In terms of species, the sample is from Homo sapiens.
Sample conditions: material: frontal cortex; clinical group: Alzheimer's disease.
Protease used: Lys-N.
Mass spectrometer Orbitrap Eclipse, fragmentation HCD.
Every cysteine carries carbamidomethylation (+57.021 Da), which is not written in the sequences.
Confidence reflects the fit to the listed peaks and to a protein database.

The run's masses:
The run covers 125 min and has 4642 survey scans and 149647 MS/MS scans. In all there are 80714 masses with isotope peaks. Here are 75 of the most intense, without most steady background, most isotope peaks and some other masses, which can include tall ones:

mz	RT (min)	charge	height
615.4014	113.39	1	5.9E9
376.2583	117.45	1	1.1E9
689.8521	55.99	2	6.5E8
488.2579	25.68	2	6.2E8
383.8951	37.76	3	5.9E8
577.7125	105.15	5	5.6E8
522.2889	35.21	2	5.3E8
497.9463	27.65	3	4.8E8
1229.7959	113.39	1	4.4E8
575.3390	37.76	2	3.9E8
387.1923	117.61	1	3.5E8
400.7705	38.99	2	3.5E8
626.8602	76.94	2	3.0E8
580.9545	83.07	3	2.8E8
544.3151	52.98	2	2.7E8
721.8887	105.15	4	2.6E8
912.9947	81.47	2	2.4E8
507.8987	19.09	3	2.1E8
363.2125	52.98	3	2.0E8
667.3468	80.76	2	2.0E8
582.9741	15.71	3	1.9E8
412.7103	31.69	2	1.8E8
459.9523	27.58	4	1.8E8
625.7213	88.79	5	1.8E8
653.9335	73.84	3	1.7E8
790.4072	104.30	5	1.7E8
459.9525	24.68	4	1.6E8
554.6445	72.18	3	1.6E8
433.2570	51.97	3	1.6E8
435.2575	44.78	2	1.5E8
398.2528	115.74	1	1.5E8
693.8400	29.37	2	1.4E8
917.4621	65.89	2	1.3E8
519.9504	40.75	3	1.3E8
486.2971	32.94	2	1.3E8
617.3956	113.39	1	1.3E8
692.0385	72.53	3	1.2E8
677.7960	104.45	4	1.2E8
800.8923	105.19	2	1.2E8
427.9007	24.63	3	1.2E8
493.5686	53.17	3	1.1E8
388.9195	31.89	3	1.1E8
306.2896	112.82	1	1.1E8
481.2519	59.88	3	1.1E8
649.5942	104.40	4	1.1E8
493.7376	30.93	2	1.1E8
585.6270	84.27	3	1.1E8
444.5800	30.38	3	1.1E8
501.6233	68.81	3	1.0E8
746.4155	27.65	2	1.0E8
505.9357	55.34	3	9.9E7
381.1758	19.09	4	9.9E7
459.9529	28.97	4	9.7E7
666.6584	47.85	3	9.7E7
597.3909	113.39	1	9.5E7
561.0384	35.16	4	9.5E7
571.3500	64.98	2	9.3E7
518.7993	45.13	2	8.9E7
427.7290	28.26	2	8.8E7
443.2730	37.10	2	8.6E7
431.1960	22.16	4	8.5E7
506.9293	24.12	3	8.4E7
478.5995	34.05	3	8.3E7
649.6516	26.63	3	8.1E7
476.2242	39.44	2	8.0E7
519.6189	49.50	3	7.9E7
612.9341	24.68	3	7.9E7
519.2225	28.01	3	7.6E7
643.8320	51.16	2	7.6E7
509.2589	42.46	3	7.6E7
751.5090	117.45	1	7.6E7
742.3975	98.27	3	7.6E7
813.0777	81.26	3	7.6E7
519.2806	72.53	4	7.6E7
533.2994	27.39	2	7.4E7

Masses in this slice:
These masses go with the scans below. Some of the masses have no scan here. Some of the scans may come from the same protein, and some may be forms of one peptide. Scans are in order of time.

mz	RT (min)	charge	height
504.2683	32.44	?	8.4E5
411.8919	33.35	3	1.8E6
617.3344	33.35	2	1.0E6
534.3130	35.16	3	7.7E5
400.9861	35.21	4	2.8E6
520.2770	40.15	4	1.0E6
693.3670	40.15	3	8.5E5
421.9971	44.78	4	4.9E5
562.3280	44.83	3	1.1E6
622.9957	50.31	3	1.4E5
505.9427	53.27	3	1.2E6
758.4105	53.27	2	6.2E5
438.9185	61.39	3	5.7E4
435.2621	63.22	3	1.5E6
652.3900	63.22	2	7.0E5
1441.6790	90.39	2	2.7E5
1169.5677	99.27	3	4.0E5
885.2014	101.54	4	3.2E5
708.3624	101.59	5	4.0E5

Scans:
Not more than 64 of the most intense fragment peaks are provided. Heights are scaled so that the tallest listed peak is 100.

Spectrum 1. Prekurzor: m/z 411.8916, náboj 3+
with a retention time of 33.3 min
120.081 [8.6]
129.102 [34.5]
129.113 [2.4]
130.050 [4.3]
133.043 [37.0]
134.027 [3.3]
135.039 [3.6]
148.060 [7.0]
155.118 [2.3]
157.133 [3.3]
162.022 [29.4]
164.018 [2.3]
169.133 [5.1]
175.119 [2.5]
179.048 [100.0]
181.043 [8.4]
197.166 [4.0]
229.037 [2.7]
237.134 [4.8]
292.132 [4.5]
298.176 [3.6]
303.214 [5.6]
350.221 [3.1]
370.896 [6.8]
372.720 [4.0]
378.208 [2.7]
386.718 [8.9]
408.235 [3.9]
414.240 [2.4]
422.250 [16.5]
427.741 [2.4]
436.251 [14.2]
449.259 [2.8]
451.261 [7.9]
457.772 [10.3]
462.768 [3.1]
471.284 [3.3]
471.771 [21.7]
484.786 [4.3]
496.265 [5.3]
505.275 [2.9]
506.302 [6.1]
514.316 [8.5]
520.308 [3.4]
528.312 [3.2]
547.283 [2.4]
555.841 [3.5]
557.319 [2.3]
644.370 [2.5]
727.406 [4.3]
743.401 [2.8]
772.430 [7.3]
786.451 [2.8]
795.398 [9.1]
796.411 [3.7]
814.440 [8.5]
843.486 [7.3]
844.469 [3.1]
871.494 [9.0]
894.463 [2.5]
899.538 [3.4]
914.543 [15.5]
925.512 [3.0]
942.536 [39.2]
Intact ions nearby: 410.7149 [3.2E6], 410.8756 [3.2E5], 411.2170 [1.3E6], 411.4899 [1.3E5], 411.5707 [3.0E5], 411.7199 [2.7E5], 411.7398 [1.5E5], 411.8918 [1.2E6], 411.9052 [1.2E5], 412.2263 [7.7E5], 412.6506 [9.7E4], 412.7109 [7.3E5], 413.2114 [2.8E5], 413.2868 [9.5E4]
Best match: KSLSREAVAIC
P(correct): 0.90
Ions assigned: {"y1": 179.048, "y2": 292.132, "b7": 772.430, "b7++": 386.718, "b8": 871.494, "b8++": 436.251, "b9": 942.536, "b9++": 471.771, "b10++": 528.312, "b7-NH3++": 378.208, "b8-NH3++": 427.741, "b9-NH3": 925.512, "b9-H2O++": 462.768, "a9": 914.543, "imm. R": 129.113, "imm. C(cam)": 133.043}

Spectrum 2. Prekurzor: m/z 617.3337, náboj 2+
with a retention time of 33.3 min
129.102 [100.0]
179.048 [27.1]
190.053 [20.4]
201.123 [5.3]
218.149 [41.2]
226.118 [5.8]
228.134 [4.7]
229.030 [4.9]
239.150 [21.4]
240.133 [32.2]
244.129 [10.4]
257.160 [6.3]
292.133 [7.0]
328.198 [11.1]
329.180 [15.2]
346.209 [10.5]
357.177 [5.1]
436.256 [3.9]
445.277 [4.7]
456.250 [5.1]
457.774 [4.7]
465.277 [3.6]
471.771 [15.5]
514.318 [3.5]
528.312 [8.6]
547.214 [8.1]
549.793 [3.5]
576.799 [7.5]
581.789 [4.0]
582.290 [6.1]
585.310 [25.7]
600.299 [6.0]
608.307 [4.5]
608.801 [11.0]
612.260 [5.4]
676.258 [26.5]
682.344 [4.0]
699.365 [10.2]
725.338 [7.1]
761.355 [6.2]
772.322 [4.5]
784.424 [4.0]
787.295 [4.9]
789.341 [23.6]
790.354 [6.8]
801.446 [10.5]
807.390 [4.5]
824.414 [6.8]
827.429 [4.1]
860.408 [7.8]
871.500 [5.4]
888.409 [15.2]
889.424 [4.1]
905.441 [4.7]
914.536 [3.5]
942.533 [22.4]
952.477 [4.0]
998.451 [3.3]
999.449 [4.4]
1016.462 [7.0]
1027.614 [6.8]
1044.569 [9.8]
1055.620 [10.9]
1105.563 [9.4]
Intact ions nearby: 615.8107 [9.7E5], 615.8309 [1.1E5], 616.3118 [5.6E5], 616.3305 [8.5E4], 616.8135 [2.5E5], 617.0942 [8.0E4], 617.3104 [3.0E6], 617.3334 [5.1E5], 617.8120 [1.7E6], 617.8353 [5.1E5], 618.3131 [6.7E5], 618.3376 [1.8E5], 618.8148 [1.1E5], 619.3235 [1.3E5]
The same neutral mass as scan 1, in a different charge state and at about the same time. The peaks in common include scan 1's b8, b8++, b9, b9++, b10++, y1 and y2.
Best match: KSLSREAVAIC
P(correct): 0.99
Ions assigned: {"y1": 179.048, "y2": 292.133, "y8": 905.441, "y10": 1105.563, "b8": 871.500, "b8++": 436.256, "b9": 942.533, "b9++": 471.771, "b10": 1055.620, "b10++": 528.312, "a9": 914.536}

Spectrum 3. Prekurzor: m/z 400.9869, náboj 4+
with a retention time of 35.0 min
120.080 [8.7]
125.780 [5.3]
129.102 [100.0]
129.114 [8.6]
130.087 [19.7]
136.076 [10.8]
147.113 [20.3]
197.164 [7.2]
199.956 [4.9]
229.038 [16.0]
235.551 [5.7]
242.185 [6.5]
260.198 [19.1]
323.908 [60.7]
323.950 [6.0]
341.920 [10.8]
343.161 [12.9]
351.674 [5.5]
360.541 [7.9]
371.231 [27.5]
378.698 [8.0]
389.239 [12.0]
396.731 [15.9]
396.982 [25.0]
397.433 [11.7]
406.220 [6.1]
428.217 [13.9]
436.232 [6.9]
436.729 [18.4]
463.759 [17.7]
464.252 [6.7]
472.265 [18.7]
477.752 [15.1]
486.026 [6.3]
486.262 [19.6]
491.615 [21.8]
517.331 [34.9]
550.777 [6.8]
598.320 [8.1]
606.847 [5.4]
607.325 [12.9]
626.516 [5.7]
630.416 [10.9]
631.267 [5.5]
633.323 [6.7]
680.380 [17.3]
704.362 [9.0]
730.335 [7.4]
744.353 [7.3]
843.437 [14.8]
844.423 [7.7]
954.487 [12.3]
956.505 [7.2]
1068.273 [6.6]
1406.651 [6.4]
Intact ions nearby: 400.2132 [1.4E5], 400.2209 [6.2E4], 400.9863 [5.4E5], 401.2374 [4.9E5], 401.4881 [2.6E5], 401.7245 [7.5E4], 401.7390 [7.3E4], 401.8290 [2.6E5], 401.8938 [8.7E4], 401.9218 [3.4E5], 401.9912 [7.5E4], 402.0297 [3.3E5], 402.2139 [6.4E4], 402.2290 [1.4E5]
Best match: KLEDRETVIKELK
P(correct): 0.99
Ions assigned: {"y1": 147.113, "y2": 260.198, "y3": 389.239, "y4": 517.331, "y5": 630.416, "y11++": 680.380, "y12+++": 491.615, "b2": 242.185, "b3": 371.231, "b4": 486.262, "b7++": 436.729, "b10++": 606.847, "y1-H2O": 129.102, "y1-NH3": 130.087, "b7-NH3++": 428.217, "b8-NH3": 954.487, "b8-NH3++": 477.752, "prec-NH3++++": 396.731, "imm. R": 129.114, "prec-NH3++++ 13C": 396.982}

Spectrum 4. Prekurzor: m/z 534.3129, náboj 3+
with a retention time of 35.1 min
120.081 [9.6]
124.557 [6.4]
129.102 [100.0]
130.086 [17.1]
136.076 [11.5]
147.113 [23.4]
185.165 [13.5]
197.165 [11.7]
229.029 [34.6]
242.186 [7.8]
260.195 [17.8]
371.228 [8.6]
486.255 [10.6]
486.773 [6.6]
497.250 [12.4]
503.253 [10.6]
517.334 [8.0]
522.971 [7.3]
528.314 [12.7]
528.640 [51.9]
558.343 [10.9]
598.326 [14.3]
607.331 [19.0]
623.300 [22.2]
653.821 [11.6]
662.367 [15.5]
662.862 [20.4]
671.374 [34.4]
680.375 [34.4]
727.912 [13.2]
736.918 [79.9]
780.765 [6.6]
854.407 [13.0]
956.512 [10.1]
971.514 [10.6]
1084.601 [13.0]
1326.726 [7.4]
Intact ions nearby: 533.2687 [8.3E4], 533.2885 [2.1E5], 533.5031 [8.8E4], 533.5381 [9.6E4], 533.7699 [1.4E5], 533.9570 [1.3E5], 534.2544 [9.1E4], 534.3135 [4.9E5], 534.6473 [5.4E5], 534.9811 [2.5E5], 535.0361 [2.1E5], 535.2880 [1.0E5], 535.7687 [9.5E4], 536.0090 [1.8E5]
Same neutral mass as scan 3, at another charge and at about the same time. The peaks in common include that scan's b2, b3, b4, y1, y2, y4 and y11++.
Best match: KLEDRETVIKELK
P(correct): 0.99
Ions assigned: {"y1": 147.113, "y2": 260.195, "y4": 517.334, "y9++": 558.343, "y11++": 680.375, "y12++": 736.918, "b2": 242.186, "b3": 371.228, "b4": 486.255, "b8": 971.514, "b9": 1084.601, "b11++": 671.374, "b12++": 727.912, "y1-H2O": 129.102, "y1-NH3": 130.086, "b11-H2O++": 662.367, "b11-NH3++": 662.862, "prec-H2O+++": 528.314, "prec-NH3+++": 528.640}

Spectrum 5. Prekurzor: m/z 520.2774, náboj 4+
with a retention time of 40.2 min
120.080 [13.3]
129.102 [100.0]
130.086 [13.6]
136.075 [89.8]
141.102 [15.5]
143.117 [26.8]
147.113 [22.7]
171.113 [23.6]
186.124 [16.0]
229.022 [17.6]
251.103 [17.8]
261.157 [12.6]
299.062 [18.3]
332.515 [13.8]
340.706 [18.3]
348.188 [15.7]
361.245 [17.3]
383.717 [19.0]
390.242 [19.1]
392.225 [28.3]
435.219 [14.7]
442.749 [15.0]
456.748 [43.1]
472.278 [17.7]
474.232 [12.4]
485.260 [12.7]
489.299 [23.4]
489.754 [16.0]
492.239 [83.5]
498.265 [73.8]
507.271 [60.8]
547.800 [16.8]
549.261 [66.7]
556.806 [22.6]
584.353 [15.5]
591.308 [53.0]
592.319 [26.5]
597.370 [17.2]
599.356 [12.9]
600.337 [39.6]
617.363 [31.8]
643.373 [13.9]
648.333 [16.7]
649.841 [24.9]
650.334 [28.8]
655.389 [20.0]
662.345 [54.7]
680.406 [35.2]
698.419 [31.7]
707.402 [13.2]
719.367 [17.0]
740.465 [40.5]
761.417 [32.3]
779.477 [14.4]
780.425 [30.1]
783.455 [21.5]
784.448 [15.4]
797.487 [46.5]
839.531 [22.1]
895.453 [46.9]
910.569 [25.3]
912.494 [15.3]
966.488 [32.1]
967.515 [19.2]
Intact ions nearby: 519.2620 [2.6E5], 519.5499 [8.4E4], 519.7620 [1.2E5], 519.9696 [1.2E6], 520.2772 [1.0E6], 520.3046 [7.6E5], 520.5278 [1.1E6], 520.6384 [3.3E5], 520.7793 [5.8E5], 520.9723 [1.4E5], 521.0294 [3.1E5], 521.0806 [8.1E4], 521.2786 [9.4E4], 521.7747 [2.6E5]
Best match: KRVEAAQETVADYQQTIK
P(correct): 0.99
Ions assigned: {"y1": 147.113, "y3": 361.245, "y4": 489.299, "y5": 617.363, "y6": 780.425, "y7": 895.453, "y8": 966.488, "y11++": 648.333, "b5": 584.353, "b6": 655.389, "b7": 783.455, "b7++": 392.225, "b8": 912.494, "b8++": 456.748, "b9++": 507.271, "b10++": 556.806, "b11++": 592.319, "b12++": 649.841, "y1-H2O": 129.102, "y1-NH3": 130.086, "y4-NH3": 472.278, "y5-H2O": 599.356, "y5-NH3": 600.337, "b7-NH3++": 383.717, "b9-H2O++": 498.265, "b10-H2O++": 547.800, "int(VA-CO)": 143.117, "int(VA)": 171.113, "imm. Y": 136.075}

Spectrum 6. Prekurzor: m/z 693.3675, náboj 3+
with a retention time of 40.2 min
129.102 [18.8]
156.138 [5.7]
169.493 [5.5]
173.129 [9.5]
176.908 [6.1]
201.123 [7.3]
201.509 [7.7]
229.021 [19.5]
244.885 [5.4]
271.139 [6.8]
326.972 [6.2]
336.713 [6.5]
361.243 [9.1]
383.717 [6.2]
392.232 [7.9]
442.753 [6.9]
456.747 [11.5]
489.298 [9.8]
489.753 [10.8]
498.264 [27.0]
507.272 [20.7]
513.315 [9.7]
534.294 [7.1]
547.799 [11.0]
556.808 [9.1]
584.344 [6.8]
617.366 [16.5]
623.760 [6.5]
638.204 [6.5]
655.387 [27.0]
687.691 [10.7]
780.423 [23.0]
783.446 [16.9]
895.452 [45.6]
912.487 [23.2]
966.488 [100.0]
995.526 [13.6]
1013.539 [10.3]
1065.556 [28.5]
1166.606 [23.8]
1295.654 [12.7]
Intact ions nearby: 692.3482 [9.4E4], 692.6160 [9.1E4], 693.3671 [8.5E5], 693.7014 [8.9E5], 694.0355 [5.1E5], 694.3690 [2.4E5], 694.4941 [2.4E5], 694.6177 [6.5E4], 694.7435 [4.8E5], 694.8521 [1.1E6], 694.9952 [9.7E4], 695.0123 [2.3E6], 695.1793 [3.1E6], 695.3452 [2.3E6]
Same neutral mass as scan 5, at another charge and at about the same time. Recurring here: scan 5's b9++, b10++, y3, y4, y5, y6, y7 and y8.
Best match: KRVEAAQETVADYQQTIK
P(correct): 0.99
Ions assigned: {"y3": 361.243, "y4": 489.298, "y5": 617.366, "y6": 780.423, "y7": 895.452, "y8": 966.488, "y9": 1065.556, "y10": 1166.606, "y11": 1295.654, "b4": 513.315, "b5": 584.344, "b6": 655.387, "b7": 783.446, "b7++": 392.232, "b8": 912.487, "b8++": 456.747, "b9": 1013.539, "b9++": 507.272, "b10++": 556.808, "y1-H2O": 129.102, "b7-NH3++": 383.717, "b9-H2O": 995.526, "b9-H2O++": 498.264, "b10-H2O++": 547.799, "prec-NH3+++": 687.691, "int(TV-CO)": 173.129, "int(TV)": 201.123, "int(AAQ)": 271.139}

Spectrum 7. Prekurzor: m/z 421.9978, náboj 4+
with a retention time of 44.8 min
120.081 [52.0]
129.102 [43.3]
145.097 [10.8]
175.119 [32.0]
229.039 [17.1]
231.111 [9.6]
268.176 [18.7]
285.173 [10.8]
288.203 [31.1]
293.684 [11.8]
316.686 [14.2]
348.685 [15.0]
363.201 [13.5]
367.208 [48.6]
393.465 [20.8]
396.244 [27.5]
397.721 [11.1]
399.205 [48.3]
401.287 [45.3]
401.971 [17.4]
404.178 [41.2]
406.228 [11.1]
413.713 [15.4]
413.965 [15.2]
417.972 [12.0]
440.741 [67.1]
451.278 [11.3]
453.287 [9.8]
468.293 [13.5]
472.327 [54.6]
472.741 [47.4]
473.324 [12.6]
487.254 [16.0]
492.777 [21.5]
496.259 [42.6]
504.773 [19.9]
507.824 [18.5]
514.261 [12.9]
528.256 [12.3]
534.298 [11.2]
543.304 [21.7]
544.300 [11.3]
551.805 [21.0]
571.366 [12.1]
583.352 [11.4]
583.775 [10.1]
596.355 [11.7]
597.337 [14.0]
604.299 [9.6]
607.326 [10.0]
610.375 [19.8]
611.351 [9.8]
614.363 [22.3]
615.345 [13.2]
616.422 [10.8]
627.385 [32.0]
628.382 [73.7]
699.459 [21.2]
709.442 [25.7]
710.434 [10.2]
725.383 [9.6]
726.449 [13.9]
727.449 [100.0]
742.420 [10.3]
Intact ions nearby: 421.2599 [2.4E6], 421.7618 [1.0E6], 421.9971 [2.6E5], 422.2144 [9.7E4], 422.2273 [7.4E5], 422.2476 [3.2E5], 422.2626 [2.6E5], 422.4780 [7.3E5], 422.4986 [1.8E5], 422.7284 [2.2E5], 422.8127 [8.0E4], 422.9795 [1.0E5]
Best match: KVQTRLEETQALLR
P(correct): 0.99
Ions assigned: {"y1": 175.119, "y2": 288.203, "y3": 401.287, "y4": 472.327, "b6": 726.449, "b8++": 492.777, "b9++": 543.304, "b10++": 607.326, "y5-NH3": 583.352, "b5-NH3": 596.355, "b6-NH3": 709.442, "b9-H2O++": 534.298}

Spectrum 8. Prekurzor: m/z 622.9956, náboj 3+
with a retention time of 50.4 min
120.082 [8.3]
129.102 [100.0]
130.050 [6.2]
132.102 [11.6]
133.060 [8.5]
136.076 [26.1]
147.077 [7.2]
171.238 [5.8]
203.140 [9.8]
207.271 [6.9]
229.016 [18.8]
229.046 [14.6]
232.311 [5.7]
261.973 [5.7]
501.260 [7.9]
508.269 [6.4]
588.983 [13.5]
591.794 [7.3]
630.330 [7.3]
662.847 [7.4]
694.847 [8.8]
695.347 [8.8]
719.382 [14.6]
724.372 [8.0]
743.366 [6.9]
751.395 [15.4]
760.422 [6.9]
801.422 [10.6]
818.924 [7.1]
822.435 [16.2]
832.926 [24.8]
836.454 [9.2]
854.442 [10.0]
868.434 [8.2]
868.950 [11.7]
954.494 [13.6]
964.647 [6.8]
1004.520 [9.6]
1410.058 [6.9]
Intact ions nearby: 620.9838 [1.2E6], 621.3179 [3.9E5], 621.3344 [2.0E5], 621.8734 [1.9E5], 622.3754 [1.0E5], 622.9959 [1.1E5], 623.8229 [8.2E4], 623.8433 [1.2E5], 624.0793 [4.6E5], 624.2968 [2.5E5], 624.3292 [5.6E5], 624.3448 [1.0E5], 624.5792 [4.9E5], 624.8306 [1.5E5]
Best match: KVM[Oxidation]LAERRGSDELYAI
P(correct): 0.90
Ions assigned: {"y1": 132.102, "y2": 203.140, "b11++": 630.330, "b12++": 694.847, "b13++": 751.395, "b14++": 832.926, "b15++": 868.434, "imm. Y": 136.076, "b12++ 13C": 695.347}

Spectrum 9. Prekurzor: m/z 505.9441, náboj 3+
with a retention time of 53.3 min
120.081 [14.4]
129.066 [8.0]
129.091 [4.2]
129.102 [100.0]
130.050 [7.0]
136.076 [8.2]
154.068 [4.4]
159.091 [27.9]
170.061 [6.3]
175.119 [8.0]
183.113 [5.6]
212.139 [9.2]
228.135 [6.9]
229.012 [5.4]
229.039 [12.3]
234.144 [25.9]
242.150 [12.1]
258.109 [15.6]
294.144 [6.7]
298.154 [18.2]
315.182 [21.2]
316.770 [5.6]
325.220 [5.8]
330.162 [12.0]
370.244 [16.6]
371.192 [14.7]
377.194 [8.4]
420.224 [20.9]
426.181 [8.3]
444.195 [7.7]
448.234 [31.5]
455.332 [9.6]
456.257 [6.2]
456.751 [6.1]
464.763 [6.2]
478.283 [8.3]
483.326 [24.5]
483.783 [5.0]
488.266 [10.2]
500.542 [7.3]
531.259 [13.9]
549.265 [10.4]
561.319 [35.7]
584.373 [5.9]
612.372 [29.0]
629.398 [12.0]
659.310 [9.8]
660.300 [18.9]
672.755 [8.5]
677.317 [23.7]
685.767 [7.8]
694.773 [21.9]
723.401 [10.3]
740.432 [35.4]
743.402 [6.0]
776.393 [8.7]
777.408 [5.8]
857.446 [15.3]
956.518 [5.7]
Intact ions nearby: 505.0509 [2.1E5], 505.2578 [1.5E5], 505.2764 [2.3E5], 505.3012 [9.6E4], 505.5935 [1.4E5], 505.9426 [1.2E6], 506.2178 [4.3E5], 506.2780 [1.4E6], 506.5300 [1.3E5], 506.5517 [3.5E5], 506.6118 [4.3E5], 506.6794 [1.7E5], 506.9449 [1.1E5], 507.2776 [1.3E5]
Best match: KIQLEQVQEWKS
P(correct): 0.99
Ions assigned: {"y2": 234.144, "y3": 420.224, "y4": 549.265, "y5": 677.317, "y6": 776.393, "b3": 370.244, "b4": 483.326, "b5": 612.372, "b6": 740.432, "y4-H2O": 531.259, "y5-H2O": 659.310, "y5-NH3": 660.300, "y5-H2O++": 330.162, "b6-NH3": 723.401, "a4": 455.332, "a5": 584.373, "int(QLE)": 371.192, "imm. W": 159.091}

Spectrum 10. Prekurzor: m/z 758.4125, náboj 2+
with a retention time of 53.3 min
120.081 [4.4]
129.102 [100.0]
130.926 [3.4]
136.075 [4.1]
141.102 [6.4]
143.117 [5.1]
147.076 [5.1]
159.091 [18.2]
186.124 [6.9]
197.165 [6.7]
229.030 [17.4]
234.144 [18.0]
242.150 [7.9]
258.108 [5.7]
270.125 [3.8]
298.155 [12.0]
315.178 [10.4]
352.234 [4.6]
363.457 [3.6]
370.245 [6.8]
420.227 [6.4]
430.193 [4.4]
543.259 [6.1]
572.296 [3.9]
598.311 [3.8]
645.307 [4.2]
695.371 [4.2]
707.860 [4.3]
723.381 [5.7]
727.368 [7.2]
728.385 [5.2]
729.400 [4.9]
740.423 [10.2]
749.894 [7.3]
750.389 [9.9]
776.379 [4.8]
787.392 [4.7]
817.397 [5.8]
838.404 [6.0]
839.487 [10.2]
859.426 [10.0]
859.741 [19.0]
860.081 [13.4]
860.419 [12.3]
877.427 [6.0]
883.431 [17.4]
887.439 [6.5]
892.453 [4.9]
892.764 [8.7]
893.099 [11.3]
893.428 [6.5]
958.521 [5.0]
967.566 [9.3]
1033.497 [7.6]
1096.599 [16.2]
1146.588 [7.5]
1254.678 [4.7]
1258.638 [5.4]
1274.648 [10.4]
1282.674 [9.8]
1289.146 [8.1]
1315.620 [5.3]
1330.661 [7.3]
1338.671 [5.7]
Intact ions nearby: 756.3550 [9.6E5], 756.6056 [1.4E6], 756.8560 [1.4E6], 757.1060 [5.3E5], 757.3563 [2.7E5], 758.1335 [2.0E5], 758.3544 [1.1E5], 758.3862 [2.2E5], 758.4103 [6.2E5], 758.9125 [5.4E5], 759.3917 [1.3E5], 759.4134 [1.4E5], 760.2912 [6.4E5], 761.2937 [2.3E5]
The same neutral mass as scan 9, in a different charge state and at about the same time. Shared peaks include that scan's b3, b6, y2, y3 and y6.
Best match: KIQLEQVQEWKS
P(correct): 0.99
Ions assigned: {"y2": 234.144, "y3": 420.227, "y6": 776.379, "y8": 1033.497, "y9": 1146.588, "y10": 1274.648, "b3": 370.245, "b6": 740.423, "b7": 839.487, "b8": 967.566, "b9": 1096.599, "b10": 1282.674, "y7-NH3": 887.439, "b3-H2O": 352.234, "a10": 1254.678, "prec-NH3++": 749.894, "int(VQEW)": 543.259, "imm. W": 159.091, "prec-NH3++ 13C": 750.389}

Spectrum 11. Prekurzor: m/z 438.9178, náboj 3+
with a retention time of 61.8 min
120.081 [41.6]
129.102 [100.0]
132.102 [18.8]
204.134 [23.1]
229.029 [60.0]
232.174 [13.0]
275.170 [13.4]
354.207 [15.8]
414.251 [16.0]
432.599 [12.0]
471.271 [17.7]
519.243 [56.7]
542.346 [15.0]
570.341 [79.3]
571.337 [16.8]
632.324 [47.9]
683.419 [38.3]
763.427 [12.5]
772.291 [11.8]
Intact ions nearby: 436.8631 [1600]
Best match: KWVGVILDEAKG
P(correct): 0.99
Ions assigned: {"y2": 204.134, "y3": 275.170, "y5": 519.243, "y6": 632.324, "b3": 414.251, "b4": 471.271, "b5": 570.341, "b6": 683.419, "a5": 542.346}

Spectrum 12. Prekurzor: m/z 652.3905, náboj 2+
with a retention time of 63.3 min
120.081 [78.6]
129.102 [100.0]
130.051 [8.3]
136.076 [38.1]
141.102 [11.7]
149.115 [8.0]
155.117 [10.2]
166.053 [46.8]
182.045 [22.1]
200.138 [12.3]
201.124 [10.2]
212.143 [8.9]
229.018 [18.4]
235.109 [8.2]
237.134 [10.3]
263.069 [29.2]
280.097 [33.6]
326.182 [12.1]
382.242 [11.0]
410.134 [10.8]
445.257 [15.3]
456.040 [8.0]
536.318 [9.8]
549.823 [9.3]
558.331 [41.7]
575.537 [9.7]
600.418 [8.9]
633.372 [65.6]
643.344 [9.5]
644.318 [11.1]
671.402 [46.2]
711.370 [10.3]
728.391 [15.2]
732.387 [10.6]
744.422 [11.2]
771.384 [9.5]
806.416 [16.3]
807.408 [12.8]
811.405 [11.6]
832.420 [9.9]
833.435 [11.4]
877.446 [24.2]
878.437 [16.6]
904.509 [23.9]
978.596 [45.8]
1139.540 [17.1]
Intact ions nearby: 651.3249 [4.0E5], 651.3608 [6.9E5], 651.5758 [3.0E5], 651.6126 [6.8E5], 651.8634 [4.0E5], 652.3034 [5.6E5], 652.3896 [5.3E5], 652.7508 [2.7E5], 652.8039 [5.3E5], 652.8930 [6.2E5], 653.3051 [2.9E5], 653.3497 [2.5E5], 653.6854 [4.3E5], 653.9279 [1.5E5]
Best match: KASLASLPPLHVA
P(correct): 0.99
Ions assigned: {"y3": 326.182, "y5": 536.318, "y6": 633.372, "y9": 904.509, "b2": 200.138, "b6": 558.331, "b7": 671.402, "b10": 978.596, "b4-H2O": 382.242, "b11-NH3++": 549.823, "int(PPLH)": 445.257}

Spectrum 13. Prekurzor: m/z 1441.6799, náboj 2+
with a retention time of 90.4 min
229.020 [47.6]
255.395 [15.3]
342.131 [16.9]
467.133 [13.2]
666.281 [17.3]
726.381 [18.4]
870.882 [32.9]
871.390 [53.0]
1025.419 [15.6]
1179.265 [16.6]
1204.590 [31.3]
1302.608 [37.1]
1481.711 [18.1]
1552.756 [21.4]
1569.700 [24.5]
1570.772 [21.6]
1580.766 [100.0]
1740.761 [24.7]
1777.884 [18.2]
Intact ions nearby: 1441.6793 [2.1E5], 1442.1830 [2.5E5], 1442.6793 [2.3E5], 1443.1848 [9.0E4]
Best match: KLLNQEEGEYYNVPVADADNCSLLQ
P(correct): 0.60
Could also be: none of these, probability 0.40
Ions assigned: {"y12": 1302.608, "b10": 1204.590, "b12": 1481.711, "b13": 1580.766, "a13": 1552.756}

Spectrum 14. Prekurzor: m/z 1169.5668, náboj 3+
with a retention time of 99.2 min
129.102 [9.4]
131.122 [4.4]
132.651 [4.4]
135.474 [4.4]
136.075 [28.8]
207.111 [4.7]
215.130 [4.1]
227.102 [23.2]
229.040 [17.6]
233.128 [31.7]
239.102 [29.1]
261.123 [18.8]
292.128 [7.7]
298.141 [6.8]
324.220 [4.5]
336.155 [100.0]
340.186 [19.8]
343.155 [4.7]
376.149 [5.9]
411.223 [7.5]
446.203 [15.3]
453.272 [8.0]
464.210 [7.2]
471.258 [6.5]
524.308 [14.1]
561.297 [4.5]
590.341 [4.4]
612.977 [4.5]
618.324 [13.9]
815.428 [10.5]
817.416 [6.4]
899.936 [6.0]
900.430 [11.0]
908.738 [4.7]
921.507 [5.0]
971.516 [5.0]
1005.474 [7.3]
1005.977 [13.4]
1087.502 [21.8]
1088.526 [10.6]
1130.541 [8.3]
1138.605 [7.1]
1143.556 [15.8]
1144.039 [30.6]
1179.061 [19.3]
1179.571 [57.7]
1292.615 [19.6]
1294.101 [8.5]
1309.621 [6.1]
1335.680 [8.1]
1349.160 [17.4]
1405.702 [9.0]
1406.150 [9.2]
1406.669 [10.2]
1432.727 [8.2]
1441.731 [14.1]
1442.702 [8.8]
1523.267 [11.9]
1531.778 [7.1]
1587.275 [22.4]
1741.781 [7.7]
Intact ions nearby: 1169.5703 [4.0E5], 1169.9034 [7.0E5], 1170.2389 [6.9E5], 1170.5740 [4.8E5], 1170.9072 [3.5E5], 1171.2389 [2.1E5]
Best match: KENVFPGTTTRTFCGTPDYIAPEIIAYQPYG
P(correct): 0.90
Ions assigned: {"y2": 239.102, "y3": 336.155, "y4": 464.210, "b4": 471.258, "b5": 618.324, "b18++": 1005.474, "b20++": 1143.556, "b21++": 1179.061, "y4-H2O": 446.203, "int(APE)": 298.141, "int(PEI)": 340.186, "int(PDY)": 376.149, "int(IAPE)": 411.223, "int(PEII)": 453.272, "int(PEIIA)": 524.308, "imm. Y": 136.075, "b18++ 13C": 1005.977}

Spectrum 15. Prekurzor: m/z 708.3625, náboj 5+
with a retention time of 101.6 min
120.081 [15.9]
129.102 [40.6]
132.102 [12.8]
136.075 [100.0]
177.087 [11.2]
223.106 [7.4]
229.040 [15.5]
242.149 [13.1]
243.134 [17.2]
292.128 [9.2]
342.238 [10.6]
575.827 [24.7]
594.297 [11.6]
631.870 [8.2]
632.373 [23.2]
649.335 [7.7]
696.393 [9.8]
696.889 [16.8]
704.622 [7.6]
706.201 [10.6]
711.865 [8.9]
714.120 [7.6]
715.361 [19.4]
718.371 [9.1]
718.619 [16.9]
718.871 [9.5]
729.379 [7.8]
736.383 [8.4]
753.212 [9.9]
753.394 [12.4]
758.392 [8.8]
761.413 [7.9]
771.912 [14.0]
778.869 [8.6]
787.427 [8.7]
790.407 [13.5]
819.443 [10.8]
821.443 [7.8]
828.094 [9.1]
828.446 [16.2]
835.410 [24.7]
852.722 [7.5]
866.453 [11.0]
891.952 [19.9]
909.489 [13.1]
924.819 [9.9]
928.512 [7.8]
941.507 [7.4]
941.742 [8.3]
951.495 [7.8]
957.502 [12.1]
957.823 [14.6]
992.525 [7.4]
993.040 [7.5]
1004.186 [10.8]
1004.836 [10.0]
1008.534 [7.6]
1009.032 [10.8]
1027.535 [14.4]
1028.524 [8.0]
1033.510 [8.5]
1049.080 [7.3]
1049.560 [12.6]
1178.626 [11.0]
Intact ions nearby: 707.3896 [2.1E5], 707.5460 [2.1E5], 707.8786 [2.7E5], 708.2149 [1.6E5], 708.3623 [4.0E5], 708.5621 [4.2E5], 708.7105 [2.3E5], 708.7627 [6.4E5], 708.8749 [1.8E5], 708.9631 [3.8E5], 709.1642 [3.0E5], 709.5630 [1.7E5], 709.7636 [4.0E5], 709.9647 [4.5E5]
Best match: KERVDELTTDLEILKAEIEEKGSDGAASSYQL
P(correct): 0.90
Ions assigned: {"y1": 132.102, "b10++": 594.297, "b12++": 715.361, "b13++": 771.912, "b14++": 828.446, "b17++": 992.525, "b18++": 1049.080, "b26+++": 957.502, "y2-H2O": 242.149, "y2-NH3": 243.134, "b14-H2O++": 819.443, "imm. Y": 136.075}

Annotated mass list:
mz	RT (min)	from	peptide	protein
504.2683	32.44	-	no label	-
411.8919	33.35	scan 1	KSLSREAVAIC	PRKCG
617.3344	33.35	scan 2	KSLSREAVAIC	PRKCG
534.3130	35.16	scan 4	KLEDRETVIKELK	DCTN1
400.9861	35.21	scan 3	KLEDRETVIKELK	DCTN1
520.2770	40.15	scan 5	KRVEAAQETVADYQQTIK	DCTN1
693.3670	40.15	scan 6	KRVEAAQETVADYQQTIK	DCTN1
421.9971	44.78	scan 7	KVQTRLEETQALLR	DCTN1
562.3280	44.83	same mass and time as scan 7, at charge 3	KVQTRLEETQALLR	DCTN1
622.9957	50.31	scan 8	KVM[Oxidation]LAERRGSDELYAI	PRKCG
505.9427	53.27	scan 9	KIQLEQVQEWKS	DCTN1
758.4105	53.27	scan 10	KIQLEQVQEWKS	DCTN1
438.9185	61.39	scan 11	KWVGVILDEAKG	DCTN1
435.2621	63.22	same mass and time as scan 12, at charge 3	KASLASLPPLHVA	DCTN1
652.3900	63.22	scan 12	KASLASLPPLHVA	DCTN1
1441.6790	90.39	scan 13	KLLNQEEGEYYNVPVADADNCSLLQ (uncertain)	PRKCG, if the peptide is right
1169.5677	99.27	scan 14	KENVFPGTTTRTFCGTPDYIAPEIIAYQPYG	PRKCG
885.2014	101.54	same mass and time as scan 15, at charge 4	KERVDELTTDLEILKAEIEEKGSDGAASSYQL	DCTN1
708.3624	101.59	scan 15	KERVDELTTDLEILKAEIEEKGSDGAASSYQL	DCTN1

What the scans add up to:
- Scans 1, 2, 8 and 14: 3 peptides of Protein kinase C gamma type (PRKCG, P05129). These scans cover residues 364-379, 503-533 and 576-586 of its 697 residues. Scan 13 may belong here too.
- Scans 3, 4, 5, 6, 7, 9, 10, 11, 12 and 15: 7 peptides of Dynactin subunit 1 (DCTN1, Q14203). These scans cover residues 56-67, 252-263, 329-360, 501-518, 944-956, 993-1006 and 1120-1132 of its 1278 residues.